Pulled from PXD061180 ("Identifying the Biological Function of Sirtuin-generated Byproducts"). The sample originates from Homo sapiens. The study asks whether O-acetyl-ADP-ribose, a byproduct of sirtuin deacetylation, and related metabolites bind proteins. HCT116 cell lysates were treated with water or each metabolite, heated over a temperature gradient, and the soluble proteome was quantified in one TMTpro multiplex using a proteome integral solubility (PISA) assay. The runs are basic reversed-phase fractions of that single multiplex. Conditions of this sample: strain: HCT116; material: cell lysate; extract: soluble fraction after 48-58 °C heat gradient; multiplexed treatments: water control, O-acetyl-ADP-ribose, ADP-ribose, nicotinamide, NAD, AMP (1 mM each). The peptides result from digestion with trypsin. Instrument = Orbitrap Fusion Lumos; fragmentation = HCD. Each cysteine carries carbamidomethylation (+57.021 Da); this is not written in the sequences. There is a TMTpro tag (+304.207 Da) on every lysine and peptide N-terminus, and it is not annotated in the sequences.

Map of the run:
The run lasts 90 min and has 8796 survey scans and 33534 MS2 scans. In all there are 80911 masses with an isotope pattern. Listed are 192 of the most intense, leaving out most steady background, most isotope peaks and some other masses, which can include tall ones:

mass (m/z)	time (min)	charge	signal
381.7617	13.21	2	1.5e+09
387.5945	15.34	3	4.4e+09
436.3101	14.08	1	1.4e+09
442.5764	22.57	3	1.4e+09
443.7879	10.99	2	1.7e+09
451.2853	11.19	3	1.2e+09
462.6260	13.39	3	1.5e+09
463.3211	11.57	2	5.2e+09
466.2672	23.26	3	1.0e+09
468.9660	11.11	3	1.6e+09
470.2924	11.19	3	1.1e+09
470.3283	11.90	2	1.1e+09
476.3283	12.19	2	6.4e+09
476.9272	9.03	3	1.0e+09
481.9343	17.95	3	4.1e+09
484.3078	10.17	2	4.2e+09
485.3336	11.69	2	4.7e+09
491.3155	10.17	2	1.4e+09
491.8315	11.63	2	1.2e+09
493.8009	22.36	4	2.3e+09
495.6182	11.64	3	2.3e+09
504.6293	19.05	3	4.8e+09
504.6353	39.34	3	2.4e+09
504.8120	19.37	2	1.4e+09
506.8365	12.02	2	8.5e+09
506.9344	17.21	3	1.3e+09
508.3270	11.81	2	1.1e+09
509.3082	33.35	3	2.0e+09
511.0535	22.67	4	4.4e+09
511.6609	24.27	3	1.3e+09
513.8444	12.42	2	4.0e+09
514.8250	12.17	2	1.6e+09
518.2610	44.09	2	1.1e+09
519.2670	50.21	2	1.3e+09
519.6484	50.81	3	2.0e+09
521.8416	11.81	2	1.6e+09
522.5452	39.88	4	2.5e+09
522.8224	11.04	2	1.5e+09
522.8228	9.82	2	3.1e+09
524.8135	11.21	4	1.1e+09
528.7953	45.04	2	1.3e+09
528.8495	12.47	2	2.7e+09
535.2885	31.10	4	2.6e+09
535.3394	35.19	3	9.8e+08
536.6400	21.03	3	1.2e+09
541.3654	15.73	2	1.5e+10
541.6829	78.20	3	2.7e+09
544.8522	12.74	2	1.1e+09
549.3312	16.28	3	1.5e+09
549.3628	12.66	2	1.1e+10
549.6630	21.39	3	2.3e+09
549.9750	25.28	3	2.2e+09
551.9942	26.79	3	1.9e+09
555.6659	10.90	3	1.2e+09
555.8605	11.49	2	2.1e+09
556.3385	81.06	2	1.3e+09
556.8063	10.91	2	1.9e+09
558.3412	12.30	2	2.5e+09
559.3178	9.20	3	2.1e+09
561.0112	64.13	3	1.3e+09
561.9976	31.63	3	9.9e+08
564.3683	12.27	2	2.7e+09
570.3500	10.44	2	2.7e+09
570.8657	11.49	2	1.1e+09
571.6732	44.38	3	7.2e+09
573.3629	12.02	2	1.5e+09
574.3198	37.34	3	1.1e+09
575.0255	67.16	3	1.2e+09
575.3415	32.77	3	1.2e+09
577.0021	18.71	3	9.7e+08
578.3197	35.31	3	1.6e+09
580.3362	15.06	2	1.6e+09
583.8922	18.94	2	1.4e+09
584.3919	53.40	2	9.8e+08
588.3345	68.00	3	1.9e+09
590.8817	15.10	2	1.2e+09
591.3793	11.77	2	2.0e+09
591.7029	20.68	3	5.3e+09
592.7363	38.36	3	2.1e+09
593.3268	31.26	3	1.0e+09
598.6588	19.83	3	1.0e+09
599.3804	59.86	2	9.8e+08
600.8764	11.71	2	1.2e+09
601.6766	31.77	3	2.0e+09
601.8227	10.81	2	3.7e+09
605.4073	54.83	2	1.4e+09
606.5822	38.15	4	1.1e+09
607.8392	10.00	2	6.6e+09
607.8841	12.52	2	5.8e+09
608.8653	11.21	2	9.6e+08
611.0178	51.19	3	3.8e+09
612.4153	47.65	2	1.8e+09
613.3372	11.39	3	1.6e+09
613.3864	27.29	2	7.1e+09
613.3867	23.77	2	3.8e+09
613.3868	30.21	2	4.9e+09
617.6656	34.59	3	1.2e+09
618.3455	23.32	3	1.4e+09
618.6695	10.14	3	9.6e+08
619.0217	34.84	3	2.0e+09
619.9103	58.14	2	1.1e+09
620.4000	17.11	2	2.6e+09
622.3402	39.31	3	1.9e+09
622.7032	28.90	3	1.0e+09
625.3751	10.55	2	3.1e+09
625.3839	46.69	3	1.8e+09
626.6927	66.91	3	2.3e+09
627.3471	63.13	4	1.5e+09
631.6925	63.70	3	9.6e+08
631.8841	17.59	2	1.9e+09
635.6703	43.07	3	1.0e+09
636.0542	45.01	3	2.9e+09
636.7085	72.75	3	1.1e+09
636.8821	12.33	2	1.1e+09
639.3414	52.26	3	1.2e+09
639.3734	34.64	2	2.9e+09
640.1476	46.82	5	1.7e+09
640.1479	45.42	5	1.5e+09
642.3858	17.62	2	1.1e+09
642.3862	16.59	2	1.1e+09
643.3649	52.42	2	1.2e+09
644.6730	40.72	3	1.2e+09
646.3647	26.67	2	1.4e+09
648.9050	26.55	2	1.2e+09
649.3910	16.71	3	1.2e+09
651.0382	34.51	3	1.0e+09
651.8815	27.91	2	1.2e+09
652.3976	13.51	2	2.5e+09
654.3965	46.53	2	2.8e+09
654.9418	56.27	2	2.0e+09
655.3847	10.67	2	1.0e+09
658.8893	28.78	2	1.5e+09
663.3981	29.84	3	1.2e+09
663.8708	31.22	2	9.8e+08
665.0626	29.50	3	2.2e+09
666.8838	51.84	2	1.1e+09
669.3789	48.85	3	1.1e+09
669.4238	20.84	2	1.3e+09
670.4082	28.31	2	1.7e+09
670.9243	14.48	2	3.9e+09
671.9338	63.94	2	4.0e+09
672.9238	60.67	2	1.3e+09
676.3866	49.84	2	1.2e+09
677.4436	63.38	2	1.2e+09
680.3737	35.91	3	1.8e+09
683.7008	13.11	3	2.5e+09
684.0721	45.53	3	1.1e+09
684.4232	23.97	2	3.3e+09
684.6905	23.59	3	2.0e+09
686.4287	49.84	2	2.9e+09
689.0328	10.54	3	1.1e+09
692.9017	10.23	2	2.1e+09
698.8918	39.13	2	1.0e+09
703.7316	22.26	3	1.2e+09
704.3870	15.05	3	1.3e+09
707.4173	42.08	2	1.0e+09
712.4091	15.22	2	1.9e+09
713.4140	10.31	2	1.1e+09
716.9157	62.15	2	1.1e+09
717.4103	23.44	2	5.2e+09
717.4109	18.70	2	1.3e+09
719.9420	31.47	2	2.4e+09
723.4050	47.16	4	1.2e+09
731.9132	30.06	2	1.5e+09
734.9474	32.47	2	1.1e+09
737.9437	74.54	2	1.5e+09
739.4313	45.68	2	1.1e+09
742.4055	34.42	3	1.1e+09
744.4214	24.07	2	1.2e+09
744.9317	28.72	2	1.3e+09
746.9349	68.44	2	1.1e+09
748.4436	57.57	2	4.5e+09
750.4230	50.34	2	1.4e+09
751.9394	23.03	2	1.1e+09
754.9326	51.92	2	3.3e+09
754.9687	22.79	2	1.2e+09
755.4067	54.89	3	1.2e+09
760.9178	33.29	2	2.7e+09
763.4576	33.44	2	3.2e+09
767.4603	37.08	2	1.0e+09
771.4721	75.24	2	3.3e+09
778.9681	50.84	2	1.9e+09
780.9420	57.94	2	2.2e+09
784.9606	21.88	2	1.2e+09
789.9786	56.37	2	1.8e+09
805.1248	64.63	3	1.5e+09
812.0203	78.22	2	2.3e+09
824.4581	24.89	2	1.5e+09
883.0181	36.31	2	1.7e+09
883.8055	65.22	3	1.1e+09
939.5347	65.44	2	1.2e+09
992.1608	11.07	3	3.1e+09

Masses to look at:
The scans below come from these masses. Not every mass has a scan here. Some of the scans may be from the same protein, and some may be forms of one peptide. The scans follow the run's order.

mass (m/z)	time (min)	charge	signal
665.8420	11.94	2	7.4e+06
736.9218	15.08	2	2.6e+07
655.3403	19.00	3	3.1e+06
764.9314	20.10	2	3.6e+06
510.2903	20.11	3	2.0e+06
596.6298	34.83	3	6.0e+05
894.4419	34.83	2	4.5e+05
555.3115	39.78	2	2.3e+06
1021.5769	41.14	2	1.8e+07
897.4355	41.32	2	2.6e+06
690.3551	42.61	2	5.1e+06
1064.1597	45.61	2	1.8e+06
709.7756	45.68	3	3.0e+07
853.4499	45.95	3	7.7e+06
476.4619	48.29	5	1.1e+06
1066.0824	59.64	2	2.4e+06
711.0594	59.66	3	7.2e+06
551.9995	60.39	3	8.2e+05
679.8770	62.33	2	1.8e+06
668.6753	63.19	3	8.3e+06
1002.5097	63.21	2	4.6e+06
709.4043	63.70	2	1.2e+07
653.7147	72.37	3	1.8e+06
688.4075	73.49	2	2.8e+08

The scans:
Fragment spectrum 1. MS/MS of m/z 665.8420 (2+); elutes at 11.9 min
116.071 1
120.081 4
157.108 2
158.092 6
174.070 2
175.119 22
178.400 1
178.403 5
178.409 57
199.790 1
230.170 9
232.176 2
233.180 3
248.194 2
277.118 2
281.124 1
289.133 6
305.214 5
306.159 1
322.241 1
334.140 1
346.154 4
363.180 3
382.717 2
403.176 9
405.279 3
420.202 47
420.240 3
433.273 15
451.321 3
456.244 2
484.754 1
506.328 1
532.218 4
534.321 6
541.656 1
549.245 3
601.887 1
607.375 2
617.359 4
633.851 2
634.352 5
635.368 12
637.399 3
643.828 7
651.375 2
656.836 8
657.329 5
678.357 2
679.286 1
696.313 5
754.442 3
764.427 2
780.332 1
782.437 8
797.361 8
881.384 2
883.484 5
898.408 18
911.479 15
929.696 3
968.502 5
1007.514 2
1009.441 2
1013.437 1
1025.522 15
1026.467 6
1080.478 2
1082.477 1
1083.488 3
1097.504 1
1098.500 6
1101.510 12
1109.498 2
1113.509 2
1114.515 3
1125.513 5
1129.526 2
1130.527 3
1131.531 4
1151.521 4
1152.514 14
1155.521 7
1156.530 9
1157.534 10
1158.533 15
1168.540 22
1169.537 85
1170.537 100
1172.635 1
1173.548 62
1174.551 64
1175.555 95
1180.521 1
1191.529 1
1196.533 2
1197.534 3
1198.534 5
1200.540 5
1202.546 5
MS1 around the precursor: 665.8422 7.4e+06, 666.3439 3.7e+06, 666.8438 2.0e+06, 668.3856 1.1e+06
Peak annotations: y1 +R at 175.119 | y2 +M at 306.159 | y3 +G at 363.180 | y4 +G at 420.202 | y5 +E at 549.245 | y6 +F at 696.313 | y7 +T at 797.361 | y8 +T at 898.408 | b1 +Q at 433.273 | b2 +T at 534.321 | b3 +T at 635.368 | b4 +F at 782.437 | b5 +E at 911.479 | b6 +G at 968.502 | b7 +G at 1025.522 | y1-H2O at 157.108 | y1-NH3 at 158.092 | y2-NH3 at 289.133 | y3-NH3 at 346.154 | y4-NH3 at 403.176 | y5-NH3 at 532.218 | y6-NH3 at 679.286 | y7-NH3 at 780.332 | y8-NH3 at 881.384 | b3-H2O at 617.359 | b4-H2O at 764.427 | b7-H2O at 1007.514 | a1 at 405.279 | a2 at 506.328 | a3 at 607.375 | a4 at 754.442 | a5 at 883.484 | p-H2O++ at 656.836 | p-NH3++ at 657.329 | internal-FEG at 334.140 | imm. F at 120.081 | whole tag at 305.214
Best match: QTTFEGGMR, secure, 99%

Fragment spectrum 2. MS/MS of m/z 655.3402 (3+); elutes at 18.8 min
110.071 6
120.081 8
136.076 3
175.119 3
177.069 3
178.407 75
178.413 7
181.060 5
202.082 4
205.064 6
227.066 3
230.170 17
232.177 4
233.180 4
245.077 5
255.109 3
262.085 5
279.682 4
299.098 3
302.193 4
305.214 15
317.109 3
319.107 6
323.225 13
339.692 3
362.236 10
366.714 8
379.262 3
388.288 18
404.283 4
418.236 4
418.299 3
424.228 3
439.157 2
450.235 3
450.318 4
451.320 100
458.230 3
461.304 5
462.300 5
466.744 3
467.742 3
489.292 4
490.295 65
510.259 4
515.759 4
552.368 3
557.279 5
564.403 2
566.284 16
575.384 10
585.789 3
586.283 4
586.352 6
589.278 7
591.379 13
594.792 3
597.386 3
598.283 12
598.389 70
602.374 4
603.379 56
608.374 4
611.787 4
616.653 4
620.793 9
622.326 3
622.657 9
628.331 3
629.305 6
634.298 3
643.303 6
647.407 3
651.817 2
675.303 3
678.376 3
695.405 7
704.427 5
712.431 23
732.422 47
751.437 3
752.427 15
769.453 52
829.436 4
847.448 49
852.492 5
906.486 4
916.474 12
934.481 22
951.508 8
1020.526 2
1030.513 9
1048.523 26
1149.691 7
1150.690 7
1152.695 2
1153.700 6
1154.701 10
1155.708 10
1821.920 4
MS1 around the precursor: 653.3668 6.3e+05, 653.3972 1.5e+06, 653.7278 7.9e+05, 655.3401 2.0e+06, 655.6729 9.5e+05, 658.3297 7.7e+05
Peak annotations: y1 +K at 451.320 | y2 +F at 598.389 | y3 +N at 712.431 | y4 +G at 769.453 | b1 +G at 362.236 | b2 +Q at 490.295 | b3 +L at 603.379 | b4 +E at 732.422 | b5 +D at 847.448 | b6 +S at 934.481 | b7 +N at 1048.523 | y3-NH3 at 695.405 | y4-NH3 at 752.427 | y5-CH4SO at 852.492 | y5-NH3++ at 450.235 | b3-NH3 at 586.352 | b5-H2O at 829.436 | a2 at 462.300 | a3 at 575.384 | a4 at 704.427 | a6 at 906.486 | a7 at 1020.526 | internal-M[Oxidation]G-CO at 177.069 | internal-SN at 202.082 | internal-M[Oxidation]G at 205.064 | internal-ED-H2O at 227.066 | internal-ED at 245.077 | internal-NM[Oxidation] at 262.085 | internal-DSN-H2O at 299.098 | internal-DSN at 317.109 | internal-NM[Oxidation]G at 319.107 | imm. F at 120.081 | whole tag at 305.214
Best match: GQLEDSNM[Oxidation]GNFK, secure, 99%

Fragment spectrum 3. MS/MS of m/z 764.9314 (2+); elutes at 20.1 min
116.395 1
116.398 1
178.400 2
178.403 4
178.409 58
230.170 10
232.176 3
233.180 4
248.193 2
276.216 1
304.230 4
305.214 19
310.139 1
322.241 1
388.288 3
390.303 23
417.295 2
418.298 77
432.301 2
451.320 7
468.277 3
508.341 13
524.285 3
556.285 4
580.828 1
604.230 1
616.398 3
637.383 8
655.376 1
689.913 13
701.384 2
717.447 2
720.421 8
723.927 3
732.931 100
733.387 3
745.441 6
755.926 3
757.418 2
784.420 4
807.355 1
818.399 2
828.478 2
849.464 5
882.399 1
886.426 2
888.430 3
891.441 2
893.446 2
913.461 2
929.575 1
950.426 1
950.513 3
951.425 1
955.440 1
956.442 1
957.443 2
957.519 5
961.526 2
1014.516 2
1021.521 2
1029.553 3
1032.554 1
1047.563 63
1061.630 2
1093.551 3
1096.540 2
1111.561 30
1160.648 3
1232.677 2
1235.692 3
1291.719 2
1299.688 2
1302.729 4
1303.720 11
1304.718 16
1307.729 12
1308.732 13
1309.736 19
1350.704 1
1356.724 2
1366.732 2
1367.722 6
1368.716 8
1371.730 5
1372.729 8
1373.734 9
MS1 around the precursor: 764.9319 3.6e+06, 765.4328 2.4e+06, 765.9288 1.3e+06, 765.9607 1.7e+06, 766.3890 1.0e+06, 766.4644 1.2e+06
Peak annotations: y1 +K at 451.320 | y2 +G at 508.341 | y3 +E at 637.383 | y4 +M[Oxidation] at 784.420 | y5 +E at 913.461 | y6 +T at 1014.516 | y7 +P at 1111.561 | y7++ at 556.285 | b1 +L at 418.298 | b3 +PT at 616.398 | b4 +E at 745.441 | b6 +M[Oxidation]E at 1021.521 | y4-CH4SO at 720.421 | y5-CH4SO at 849.464 | y6-CH4SO at 950.513 | y7-CH4SO at 1047.563 | y7-H2O at 1093.551 | y7-CH4SO++ at 524.285 | b5-CH4SO at 828.478 | b6-CH4SO at 957.519 | a1 at 390.303 | a4 at 717.447 | p-CH4SO++ at 732.931 | p-H2O++ at 755.926 | internal-PTEM[Oxidation]E at 604.230 | whole tag at 305.214
Best match: LPTEM[Oxidation]EGK, secure, 99%

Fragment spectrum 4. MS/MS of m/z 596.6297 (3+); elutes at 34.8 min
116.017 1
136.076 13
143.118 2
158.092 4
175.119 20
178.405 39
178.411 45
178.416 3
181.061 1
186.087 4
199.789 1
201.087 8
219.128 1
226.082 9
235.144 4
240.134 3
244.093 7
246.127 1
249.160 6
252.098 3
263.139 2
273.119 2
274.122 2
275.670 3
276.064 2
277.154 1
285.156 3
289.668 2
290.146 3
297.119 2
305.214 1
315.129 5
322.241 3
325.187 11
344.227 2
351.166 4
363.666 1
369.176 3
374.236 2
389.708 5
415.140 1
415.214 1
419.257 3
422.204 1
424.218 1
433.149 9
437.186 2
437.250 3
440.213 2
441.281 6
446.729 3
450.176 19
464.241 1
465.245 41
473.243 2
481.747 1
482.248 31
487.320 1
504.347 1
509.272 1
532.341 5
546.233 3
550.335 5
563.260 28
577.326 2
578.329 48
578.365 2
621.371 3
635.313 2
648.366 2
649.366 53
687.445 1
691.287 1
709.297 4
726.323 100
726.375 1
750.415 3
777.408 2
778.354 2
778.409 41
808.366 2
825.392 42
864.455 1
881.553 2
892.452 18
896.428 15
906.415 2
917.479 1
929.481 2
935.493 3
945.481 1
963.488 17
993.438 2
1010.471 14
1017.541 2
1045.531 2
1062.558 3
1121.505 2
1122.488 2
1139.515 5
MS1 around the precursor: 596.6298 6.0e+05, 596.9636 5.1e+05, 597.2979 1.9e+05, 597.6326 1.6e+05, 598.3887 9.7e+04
Peak annotations: y1 +R at 175.119 | y2 +D at 290.146 | y3 +C at 450.176 | y4 +L at 563.260 | y5 +Y at 726.323 | y5++ at 363.666 | y6 +V at 825.392 | y7 +A at 896.428 | y8 +N at 1010.471 | y9 +E at 1139.515 | b1 +C at 465.245 | b2 +L at 578.329 | b3 +A at 649.366 | b4 +E at 778.409 | b5 +N at 892.452 | b6 +A at 963.488 | b7 +V at 1062.558 | y1-NH3 at 158.092 | y2-NH3 at 273.119 | y3-NH3 at 433.149 | y4-NH3 at 546.233 | y5-NH3 at 709.297 | y6-NH3 at 808.366 | y8-NH3 at 993.438 | y9-H2O at 1121.505 | y9-NH3 at 1122.488 | b6-H2O at 945.481 | b7-NH3 at 1045.531 | a1 at 437.250 | a2 at 550.335 | a3 at 621.371 | a4 at 750.415 | a5 at 864.455 | a6 at 935.493 | internal-NA at 186.087 | internal-AE at 201.087 | internal-EN-H2O at 226.082 | internal-VY-CO at 235.144 | internal-EN at 244.093 | internal-LC-CO at 246.127 | internal-YL-CO at 249.160 | internal-VY at 263.139 | internal-LC at 274.122 | internal-CD at 276.064 | internal-YL at 277.154 | internal-NAV at 285.156 | internal-AEN-H2O at 297.119 | internal-AEN at 315.129 | internal-YLC at 437.186 | imm. Y at 136.076 | whole tag at 305.214
Best match: CLAENAVYLCDR, secure, 99%

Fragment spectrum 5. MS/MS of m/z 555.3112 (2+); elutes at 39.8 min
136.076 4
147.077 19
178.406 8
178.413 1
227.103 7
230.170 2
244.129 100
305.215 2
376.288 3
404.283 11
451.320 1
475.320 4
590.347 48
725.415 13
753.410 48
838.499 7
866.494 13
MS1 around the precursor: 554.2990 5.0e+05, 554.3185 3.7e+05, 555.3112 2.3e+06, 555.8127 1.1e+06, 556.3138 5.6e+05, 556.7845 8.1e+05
Peak annotations: y1 +Q at 147.077 | y2 +P at 244.129 | b1 +V at 404.283 | b2 +A at 475.320 | b3 +D at 590.347 | b4 +Y at 753.410 | b5 +I at 866.494 | y2-NH3 at 227.103 | a1 at 376.288 | a4 at 725.415 | a5 at 838.499 | imm. Y at 136.076 | whole tag at 305.215
Best match: VADYIPQ, secure, 99%

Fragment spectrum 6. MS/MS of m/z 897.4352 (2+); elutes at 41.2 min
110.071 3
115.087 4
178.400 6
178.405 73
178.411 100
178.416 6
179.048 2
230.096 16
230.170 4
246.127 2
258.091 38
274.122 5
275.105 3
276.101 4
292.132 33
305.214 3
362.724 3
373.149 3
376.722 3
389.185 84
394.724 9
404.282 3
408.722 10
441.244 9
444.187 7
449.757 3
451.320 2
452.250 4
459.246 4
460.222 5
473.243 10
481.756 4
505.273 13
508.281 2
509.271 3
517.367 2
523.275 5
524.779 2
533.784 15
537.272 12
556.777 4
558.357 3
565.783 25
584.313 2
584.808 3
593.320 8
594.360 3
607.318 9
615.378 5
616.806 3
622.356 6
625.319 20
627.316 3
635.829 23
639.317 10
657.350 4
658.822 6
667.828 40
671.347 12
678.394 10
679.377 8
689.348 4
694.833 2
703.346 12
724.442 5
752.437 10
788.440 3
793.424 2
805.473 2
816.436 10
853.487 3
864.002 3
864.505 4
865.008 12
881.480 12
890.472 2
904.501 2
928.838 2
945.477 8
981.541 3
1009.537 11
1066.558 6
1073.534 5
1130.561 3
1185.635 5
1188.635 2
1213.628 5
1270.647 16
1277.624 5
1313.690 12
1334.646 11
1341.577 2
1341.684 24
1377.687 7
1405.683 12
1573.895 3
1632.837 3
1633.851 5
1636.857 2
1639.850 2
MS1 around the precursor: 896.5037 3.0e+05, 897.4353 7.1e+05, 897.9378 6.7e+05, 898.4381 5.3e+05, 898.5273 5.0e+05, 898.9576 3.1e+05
Peak annotations: y2 +CL at 292.132 | y3 +P at 389.185 | y4 +A at 460.222 | b1 +M[Oxidation] at 452.250 | b2 +G at 509.271 | b3 +L at 622.356 | b4 +G at 679.377 | b5 +H at 816.436 | b6 +E at 945.477 | b7 +Q at 1073.534 | b7++ at 537.272 | b8 +G at 1130.561 | b8++ at 565.783 | b9 +F at 1277.624 | b9++ at 639.317 | b10 +G at 1334.646 | b10++ at 667.828 | b11 +A at 1405.683 | b11++ at 703.346 | y2-H2O at 274.122 | b3-CH4SO at 558.357 | b4-CH4SO at 615.378 | b5-CH4SO at 752.437 | b6-CH4SO at 881.480 | b7-CH4SO at 1009.537 | b8-CH4SO at 1066.558 | b8-H2O++ at 556.777 | b9-CH4SO at 1213.628 | b10-CH4SO at 1270.647 | b10-H2O++ at 658.822 | b11-CH4SO at 1341.684 | b11-NH3++ at 694.833 | a3 at 594.360 | a5 at 788.440 | a11 at 1377.687 | imm. H at 110.071 | whole tag at 305.214
Best match: M[Oxidation]GLGHEQGFGAPCL, secure, 99%

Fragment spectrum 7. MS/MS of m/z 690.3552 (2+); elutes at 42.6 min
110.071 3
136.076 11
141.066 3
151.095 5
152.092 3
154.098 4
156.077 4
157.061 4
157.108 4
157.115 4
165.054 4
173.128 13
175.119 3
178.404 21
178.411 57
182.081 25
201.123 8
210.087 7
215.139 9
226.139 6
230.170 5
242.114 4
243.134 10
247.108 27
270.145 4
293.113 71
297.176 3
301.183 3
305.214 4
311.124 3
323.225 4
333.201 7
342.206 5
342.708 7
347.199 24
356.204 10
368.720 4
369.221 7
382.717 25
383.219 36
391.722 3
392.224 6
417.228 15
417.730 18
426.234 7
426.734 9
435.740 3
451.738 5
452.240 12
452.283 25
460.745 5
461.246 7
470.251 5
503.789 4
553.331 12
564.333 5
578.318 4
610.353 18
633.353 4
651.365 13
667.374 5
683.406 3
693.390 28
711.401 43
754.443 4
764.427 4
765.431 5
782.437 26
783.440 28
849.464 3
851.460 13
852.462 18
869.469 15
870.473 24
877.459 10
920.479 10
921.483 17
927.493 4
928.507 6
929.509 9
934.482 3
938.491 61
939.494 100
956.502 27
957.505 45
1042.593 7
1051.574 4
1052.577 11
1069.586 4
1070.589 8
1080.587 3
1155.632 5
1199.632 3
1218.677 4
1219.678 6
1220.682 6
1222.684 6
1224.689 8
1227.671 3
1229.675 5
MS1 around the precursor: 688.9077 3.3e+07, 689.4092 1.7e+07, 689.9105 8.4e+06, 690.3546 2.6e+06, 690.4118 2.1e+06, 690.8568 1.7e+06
Peak annotations: y1 +Y at 182.081 | y2 +E at 311.124 | b1 +F at 452.283 | b2 +T at 553.331 | b3 +G at 610.353 | b4 +T at 711.401 | b5 +A at 782.437 | b6 +S at 869.469 | b7 +S at 956.502 | b8 +I at 1069.586 | y2-H2O at 293.113 | b4-H2O at 693.390 | b5-H2O at 764.427 | b6-H2O at 851.460 | b7-H2O at 938.491 | b8-H2O at 1051.574 | a4 at 683.406 | a5 at 754.443 | a7 at 928.507 | imm. Y at 136.076 | whole tag at 305.214
Best match: FTGTASSIEY, secure, 99%

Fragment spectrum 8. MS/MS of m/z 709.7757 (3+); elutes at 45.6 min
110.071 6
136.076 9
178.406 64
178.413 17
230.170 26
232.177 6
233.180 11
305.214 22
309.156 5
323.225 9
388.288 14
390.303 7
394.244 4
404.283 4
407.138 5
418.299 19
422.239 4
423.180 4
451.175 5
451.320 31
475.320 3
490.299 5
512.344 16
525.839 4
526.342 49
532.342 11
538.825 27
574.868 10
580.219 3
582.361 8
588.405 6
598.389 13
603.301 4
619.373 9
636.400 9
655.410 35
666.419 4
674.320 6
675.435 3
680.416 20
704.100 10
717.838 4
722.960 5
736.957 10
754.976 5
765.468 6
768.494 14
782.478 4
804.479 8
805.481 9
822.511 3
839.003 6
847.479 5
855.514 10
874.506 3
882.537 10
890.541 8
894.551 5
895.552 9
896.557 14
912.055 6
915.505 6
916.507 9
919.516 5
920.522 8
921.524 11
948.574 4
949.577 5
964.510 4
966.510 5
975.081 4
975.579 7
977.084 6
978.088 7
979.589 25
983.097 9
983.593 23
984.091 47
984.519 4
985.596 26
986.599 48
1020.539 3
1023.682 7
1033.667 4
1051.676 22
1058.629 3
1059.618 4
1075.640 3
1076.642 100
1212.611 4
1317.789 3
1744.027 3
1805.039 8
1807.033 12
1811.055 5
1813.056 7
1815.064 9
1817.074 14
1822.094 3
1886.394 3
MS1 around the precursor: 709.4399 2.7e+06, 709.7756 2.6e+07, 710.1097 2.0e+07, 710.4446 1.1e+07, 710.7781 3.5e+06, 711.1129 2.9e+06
Peak annotations: y1 +K at 451.320 | y2 +F at 598.389 | y3 +G at 655.410 | y4 +I at 768.494 | y5 +N at 882.537 | y6 +P at 979.589 | y6++ at 490.299 | y7 +P at 1076.642 | y7++ at 538.825 | y8++ +K at 754.976 | y10++ +NS at 855.514 | b1 +L at 418.299 | b2 +N at 532.342 | b3 +S at 619.373 | b4 +K at 1051.676 | b4++ at 526.342 | b5++ +P at 574.868 | b7++ +PN at 680.416 | b8++ +I at 736.957 | b9++ +G at 765.468 | b10++ +F at 839.003 | y7-NH3 at 1059.618 | b4-H2O at 1033.667 | a1 at 390.303 | a4 at 1023.682 | p-NH3+++ at 704.100 | internal-PPN at 309.156 | internal-PPNI at 422.239 | whole tag at 305.214
Best match: LNSKPPNIGFK, secure, 99%

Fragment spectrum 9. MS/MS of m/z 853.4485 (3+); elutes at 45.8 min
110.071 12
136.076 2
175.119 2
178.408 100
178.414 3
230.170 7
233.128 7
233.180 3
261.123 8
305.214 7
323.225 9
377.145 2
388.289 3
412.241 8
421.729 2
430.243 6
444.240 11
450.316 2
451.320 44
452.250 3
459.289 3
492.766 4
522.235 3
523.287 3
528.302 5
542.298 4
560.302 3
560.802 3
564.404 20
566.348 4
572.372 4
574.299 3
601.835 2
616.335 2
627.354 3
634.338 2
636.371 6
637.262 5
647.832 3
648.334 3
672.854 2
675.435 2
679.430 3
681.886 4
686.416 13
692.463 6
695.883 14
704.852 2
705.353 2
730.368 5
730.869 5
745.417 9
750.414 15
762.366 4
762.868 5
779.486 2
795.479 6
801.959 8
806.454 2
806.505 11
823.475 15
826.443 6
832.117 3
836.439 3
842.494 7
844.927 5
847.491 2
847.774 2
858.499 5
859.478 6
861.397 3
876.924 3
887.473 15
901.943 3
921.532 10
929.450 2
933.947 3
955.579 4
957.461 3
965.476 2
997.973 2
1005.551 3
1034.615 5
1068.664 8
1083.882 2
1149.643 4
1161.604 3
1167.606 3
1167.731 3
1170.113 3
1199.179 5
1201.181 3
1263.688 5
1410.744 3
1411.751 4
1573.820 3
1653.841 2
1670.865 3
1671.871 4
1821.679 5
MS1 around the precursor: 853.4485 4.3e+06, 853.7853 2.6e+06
Peak annotations: -
Best match: no confident match
Several fragments fit a peptide of similar m/z: M[Oxidation]ALNHPYFNDLDNQIK/3 at m/z 853.11, with y1 at 451.320 | b2 at 523.287 | y2 at 564.404 | b3 at 636.371 | y3 at 692.463 | b4 at 750.414 | y4 at 806.505 | b5 at 887.473 | y5 at 921.532 | y6 at 1034.615 | y7 at 1149.643 | y8 at 1263.688 | y10 at 1573.820 | y11 at 1670.865

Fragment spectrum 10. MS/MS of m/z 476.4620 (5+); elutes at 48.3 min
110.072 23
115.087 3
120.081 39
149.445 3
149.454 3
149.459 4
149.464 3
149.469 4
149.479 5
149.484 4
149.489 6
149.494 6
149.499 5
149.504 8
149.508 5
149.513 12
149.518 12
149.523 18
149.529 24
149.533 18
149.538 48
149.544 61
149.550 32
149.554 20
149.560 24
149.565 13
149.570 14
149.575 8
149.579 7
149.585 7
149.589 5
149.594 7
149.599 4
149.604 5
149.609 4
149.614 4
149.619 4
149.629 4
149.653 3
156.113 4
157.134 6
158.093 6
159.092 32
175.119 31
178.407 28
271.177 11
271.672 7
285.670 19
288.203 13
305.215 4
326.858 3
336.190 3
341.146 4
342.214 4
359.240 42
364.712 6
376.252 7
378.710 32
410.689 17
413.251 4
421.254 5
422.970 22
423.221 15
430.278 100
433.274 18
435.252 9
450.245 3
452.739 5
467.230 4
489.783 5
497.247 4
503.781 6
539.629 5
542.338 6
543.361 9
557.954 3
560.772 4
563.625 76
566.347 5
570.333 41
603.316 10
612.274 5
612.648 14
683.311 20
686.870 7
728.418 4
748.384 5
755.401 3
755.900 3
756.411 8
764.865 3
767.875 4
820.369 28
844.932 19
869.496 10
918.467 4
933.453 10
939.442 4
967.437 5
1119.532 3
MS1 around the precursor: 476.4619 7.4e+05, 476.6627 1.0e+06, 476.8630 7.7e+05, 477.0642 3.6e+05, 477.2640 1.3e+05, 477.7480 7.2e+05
Peak annotations: y1 +R at 175.119 | y2 +I at 288.203 | y3 +A at 359.240 | y4 +A at 430.278 | y5 +I at 543.361 | y12++ at 686.870 | y13++ +H at 755.401 | b1 +A at 376.252 | b2 +G at 433.274 | b3 +H at 570.333 | b3++ at 285.670 | b4 +W at 756.411 | b4++ at 378.710 | b5 +I at 869.496 | b5++ at 435.252 | b6++ +H at 503.781 | b6+++ at 336.190 | b9+++ +ADR at 450.245 | b12++ +PQD at 844.932 | b12+++ at 563.625 | b13++ +F at 918.467 | b13+++ at 612.648 | y1-NH3 at 158.093 | y2-NH3 at 271.177 | y3-NH3 at 342.214 | y4-NH3 at 413.251 | a3 at 542.338 | a4 at 728.418 | internal-PQD at 341.146 | internal-DRPQ at 497.247 | imm. H at 110.072 | imm. F at 120.081 | imm. W at 159.092 | whole tag at 305.215 | y13++ iso1 at 755.900
Best match: AGHWIHADRPQDFIAAIR, secure, 99%

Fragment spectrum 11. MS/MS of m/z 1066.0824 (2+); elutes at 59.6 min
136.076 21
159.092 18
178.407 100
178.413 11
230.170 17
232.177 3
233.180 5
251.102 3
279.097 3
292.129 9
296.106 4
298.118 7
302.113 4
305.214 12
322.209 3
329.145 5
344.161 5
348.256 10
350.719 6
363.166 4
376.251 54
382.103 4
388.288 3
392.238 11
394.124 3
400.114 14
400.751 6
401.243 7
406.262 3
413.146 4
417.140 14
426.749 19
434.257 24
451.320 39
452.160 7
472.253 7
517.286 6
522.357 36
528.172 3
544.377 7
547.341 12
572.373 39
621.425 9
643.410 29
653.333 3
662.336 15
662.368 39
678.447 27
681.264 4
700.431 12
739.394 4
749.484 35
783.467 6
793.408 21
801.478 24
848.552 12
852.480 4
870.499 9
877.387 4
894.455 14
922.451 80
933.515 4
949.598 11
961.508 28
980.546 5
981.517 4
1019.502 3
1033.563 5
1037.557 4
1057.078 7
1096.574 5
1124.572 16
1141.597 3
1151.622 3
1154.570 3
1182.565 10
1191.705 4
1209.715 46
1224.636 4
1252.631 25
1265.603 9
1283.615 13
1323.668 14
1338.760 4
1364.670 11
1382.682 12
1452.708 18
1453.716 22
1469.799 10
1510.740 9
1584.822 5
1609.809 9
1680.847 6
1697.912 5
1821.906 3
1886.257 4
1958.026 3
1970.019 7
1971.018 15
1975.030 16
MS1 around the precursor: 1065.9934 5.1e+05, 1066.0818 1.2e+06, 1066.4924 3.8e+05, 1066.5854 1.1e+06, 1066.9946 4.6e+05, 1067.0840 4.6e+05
Peak annotations: y1 +K at 451.320 | y2 +A at 522.357 | y3 +V at 621.425 | y4 +G at 678.447 | y5 +A at 749.484 | y6 +V at 848.552 | y7 +T at 949.598 | y9 +PY at 1209.715 | y10 +E at 1338.760 | y11 +M at 1469.799 | y12 +D at 1584.822 | y13 +L at 1697.912 | b1 +E at 434.257 | b2 +L at 547.341 | b3 +D at 662.368 | b4 +M at 793.408 | b5 +E at 922.451 | b6 +P at 1019.502 | b7 +Y at 1182.565 | b8 +T at 1283.615 | b9 +V at 1382.682 | b10 +A at 1453.716 | b11 +G at 1510.740 | b12 +V at 1609.809 | b13 +A at 1680.847 | y9-H2O at 1191.705 | b8-H2O at 1265.603 | b9-H2O at 1364.670 | a1 at 406.262 | a5 at 894.455 | a7 at 1154.570 | p-H2O++ at 1057.078 | imm. Y at 136.076 | whole tag at 305.214
Best match: ELDMEPYTVAGVAK, secure, 99%

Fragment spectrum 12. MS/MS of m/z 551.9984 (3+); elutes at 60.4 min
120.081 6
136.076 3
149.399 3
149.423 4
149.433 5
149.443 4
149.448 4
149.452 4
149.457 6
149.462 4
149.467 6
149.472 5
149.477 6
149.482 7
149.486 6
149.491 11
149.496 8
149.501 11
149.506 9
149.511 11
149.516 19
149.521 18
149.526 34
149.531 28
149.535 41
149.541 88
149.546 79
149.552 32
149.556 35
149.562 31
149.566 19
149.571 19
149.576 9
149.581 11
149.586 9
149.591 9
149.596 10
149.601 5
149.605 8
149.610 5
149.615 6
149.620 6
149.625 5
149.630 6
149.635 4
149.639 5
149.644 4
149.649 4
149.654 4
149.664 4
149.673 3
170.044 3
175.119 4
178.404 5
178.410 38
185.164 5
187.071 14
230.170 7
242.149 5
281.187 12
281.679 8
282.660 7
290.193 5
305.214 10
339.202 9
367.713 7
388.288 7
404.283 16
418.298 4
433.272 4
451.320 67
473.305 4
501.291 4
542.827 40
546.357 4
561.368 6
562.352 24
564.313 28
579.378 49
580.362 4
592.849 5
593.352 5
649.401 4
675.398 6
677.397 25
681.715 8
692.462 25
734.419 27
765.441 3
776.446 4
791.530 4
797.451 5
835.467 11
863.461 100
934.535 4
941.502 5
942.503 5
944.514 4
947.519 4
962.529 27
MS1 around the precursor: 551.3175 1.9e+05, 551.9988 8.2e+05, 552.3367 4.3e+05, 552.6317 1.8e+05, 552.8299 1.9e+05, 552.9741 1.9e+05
Peak annotations: y1 +K at 451.320 | y2 +Q at 579.378 | y2++ at 290.193 | y3 +L at 692.462 | y4 +V at 791.530 | b1 +V at 404.283 | b2 +C at 564.313 | b3 +L at 677.397 | b4 +G at 734.419 | b5 +E at 863.461 | b6 +V at 962.529 | y2-H2O at 561.368 | y2-NH3 at 562.352 | y2-NH3++ at 281.679 | b6-H2O at 944.514 | a3 at 649.401 | a5 at 835.467 | a6 at 934.535 | whole tag at 305.214
Best match: VCLGEVLQK, secure, 99%

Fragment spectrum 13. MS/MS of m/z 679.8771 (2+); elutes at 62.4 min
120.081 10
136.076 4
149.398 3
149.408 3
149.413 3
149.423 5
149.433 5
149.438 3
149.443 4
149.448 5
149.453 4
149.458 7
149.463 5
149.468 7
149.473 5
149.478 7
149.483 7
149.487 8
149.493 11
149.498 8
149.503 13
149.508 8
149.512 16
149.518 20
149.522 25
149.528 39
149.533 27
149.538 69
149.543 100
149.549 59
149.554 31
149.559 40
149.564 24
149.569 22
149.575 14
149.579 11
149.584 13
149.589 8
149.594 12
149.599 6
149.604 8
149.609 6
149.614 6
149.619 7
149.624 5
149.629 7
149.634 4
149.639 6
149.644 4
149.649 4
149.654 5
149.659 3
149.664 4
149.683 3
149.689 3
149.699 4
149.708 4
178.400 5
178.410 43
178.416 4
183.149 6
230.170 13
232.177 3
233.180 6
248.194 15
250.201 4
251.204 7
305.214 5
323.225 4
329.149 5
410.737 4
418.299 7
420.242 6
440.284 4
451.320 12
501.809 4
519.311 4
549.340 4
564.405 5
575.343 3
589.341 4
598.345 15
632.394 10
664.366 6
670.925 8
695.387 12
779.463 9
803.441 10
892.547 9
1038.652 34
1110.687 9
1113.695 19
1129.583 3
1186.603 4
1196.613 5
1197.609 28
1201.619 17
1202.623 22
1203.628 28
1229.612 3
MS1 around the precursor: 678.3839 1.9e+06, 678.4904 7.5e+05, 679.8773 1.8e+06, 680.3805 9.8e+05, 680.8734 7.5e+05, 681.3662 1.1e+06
Peak annotations: y2 +FY at 329.149 | y5 +RPI at 695.387 | b1 +L at 418.299 | b2 +M at 549.340 | b3 +D at 664.366 | b4++ +R at 410.737 | b7++ +PIF at 589.341 | b4-NH3 at 803.441 | imm. F at 120.081 | imm. Y at 136.076 | whole tag at 305.214
Best match: LMDRPIFY, uncertain, 50%; alternatively anything else, uncertain, 50%

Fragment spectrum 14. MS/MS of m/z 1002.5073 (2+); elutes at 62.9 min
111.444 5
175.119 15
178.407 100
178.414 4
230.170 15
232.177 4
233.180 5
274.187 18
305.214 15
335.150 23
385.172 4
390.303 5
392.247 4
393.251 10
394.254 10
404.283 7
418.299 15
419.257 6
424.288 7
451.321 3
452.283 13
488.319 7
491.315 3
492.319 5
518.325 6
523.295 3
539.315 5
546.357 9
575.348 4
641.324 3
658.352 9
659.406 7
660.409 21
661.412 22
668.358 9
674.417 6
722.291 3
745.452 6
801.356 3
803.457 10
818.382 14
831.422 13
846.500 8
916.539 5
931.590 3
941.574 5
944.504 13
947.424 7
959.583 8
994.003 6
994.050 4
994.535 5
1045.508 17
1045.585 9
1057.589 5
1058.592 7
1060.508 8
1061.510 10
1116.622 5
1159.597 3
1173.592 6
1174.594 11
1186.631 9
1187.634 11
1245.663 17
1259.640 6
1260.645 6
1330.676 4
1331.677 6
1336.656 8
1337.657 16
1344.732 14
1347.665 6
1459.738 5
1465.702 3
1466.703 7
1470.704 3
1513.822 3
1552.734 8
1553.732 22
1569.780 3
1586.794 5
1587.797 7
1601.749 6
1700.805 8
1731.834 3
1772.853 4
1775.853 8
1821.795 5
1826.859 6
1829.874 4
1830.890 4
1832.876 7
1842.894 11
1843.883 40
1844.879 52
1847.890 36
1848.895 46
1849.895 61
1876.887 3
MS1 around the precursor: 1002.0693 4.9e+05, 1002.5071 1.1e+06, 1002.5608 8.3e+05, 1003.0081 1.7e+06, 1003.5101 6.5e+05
Peak annotations: y1 +R at 175.119 | y2 +V at 274.187 | y6 at 658.352 | y7 +C at 818.382 | y8 +E at 947.424 | y9 +L at 1060.508 | y10 +L at 1173.592 | y11 +Y at 1336.656 | y12 +E at 1465.702 | y13 +S at 1552.734 | b1 +F at 452.283 | b2 +S at 539.315 | b3 +E at 668.358 | b4 +Y at 831.422 | b5 +L at 944.504 | b6 +L at 1057.589 | b7 +E at 1186.631 | y6-NH3 at 641.324 | y7-NH3 at 801.356 | a1 at 424.288 | p-NH3++ at 994.003 | whole tag at 305.214 | y9 iso1 at 1061.510 | b7 iso1 at 1187.634
Best match: FSEYLLECPSAEVR, secure, 99%

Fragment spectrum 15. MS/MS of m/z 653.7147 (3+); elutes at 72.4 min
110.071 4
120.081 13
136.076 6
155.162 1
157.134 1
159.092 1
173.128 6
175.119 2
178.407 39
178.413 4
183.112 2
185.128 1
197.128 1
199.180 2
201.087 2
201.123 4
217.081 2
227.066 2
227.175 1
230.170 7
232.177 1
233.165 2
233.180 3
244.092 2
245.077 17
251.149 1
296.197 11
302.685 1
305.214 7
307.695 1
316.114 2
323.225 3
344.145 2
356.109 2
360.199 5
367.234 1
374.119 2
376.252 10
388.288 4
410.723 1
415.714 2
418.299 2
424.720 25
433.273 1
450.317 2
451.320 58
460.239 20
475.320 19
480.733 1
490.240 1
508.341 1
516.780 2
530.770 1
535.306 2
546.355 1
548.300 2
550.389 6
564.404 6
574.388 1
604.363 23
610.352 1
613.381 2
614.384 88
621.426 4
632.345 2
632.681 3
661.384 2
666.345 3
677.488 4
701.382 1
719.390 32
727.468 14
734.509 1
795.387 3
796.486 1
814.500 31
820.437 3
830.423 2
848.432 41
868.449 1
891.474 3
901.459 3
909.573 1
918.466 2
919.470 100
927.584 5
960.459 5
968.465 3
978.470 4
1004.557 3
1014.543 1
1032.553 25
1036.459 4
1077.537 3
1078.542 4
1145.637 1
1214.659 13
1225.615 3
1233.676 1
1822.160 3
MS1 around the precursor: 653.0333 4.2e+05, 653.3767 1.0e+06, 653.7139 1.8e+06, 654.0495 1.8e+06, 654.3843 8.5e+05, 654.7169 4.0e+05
Peak annotations: y1 +K at 451.320 | y2 +Y at 614.384 | y2++ at 307.695 | y3 +I at 727.468 | y4 +S at 814.500 | y5 +L at 927.584 | b1 +A at 376.252 | b2 +V at 475.320 | b3 +E at 604.363 | b4 +D at 719.390 | b5 +E at 848.432 | b6 +A at 919.470 | b7 +L at 1032.553 | b8 +L at 1145.637 | y4-H2O at 796.486 | y5-H2O at 909.573 | b4-H2O at 701.382 | b5-H2O at 830.423 | b6-H2O at 901.459 | b7-H2O at 1014.543 | b9-H2O at 1214.659 | a5 at 820.437 | a6 at 891.474 | a7 at 1004.557 | internal-AL-CO at 157.134 | internal-LS-CO at 173.128 | internal-LS-H2O at 183.112 | internal-AL at 185.128 | internal-LL-CO at 199.180 | internal-EA at 201.087 | internal-LS at 201.123 | internal-ED-CO at 217.081 | internal-ED-H2O at 227.066 | internal-LL at 227.175 | internal-ED at 245.077 | internal-DEA at 316.114 | internal-VED at 344.145 | internal-EDE-H2O at 356.109 | internal-EDE at 374.119 | imm. Y at 136.076 | whole tag at 305.214
Best match: AVEDEALLSIYK, secure, 99%

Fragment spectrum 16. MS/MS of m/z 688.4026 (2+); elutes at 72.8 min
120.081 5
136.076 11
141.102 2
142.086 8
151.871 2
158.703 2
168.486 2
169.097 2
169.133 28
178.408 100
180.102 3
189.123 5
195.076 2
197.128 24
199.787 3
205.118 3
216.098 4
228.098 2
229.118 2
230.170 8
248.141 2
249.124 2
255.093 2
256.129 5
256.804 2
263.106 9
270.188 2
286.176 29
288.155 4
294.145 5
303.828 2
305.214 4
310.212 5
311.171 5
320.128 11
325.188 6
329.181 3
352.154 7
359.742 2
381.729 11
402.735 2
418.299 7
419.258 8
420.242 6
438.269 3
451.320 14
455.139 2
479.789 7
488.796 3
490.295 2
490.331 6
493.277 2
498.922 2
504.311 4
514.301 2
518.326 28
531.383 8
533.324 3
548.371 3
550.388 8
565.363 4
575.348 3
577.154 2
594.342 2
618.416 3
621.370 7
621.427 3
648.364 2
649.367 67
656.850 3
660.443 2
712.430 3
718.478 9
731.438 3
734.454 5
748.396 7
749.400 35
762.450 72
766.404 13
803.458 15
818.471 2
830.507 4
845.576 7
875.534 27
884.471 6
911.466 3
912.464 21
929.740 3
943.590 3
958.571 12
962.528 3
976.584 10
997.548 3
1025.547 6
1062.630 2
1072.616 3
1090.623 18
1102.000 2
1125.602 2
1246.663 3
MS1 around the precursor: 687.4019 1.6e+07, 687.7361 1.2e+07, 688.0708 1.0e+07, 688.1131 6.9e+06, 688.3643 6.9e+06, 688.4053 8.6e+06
Peak annotations: y2 +VA at 189.123 | y3 +P at 286.176 | b1 +N at 419.258 | b2 +V at 518.326 | b3 +M at 649.367 | b4 +I at 762.450 | b5 +L at 875.534 | b6 +T at 976.584 | b7 +N at 1090.623 | b6-H2O at 958.571 | b7-H2O at 1072.616 | a2 at 490.331 | a3 at 621.370 | a4 at 734.454 | a7 at 1062.630 | internal-NPV at 311.171 | internal-LTN at 329.181 | whole tag at 305.214
Best match: NVMILTNPVA, secure, 99%

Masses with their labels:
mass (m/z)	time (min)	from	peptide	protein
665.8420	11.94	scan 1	QTTFEGGMR	GALNS
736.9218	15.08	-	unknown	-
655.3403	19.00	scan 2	GQLEDSNM[Oxidation]GNFK	SNX16
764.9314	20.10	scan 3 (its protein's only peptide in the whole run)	LPTEM[Oxidation]EGK	THG1L (rests on one peptide)
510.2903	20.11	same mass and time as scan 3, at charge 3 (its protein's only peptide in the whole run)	LPTEM[Oxidation]EGK	THG1L (rests on one peptide)
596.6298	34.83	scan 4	CLAENAVYLCDR	USP9X (or a close relative)
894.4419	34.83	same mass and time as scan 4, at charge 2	CLAENAVYLCDR	USP9X (or a close relative)
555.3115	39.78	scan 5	VADYIPQ	GLS
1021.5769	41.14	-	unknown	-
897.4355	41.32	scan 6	M[Oxidation]GLGHEQGFGAPCL	TES
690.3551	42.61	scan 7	FTGTASSIEY	SNX16
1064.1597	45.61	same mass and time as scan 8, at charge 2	LNSKPPNIGFK	DRG1
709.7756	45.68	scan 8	LNSKPPNIGFK	DRG1
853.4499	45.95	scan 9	unknown	-
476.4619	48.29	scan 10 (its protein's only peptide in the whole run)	AGHWIHADRPQDFIAAIR	ABHD11 (rests on one peptide)
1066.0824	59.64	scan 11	ELDMEPYTVAGVAK	USP9X
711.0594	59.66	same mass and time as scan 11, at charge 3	ELDMEPYTVAGVAK	USP9X
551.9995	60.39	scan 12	VCLGEVLQK	POLR1A
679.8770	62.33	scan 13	LMDRPIFY (uncertain)	GALNS, if the peptide is right
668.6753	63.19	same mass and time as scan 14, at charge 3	FSEYLLECPSAEVR	USP9X (or a close relative)
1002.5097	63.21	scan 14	FSEYLLECPSAEVR	USP9X (or a close relative)
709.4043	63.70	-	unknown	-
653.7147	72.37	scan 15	AVEDEALLSIYK	NCLN
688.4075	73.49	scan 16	NVMILTNPVA	TES

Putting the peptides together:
- Scans 2 and 7: 2 peptides of Sorting nexin-16 (SNX16, P57768). These scans cover residues 42-53 and 77-86 of its 344 residues.
- Scans 4, 11 and 14: 3 peptides of Ubiquitin carboxyl-terminal hydrolase 9X (USP9X, Q93008). These scans cover residues 683-694, 1821-1834 and 2100-2113 of its 2554 residues. 2 of the peptides could also come from a close relative.
- Scans 6 and 16: 2 peptides of Testin (TES, Q9UGI8). These scans cover residues 10-23 and 90-99 of its 421 residues.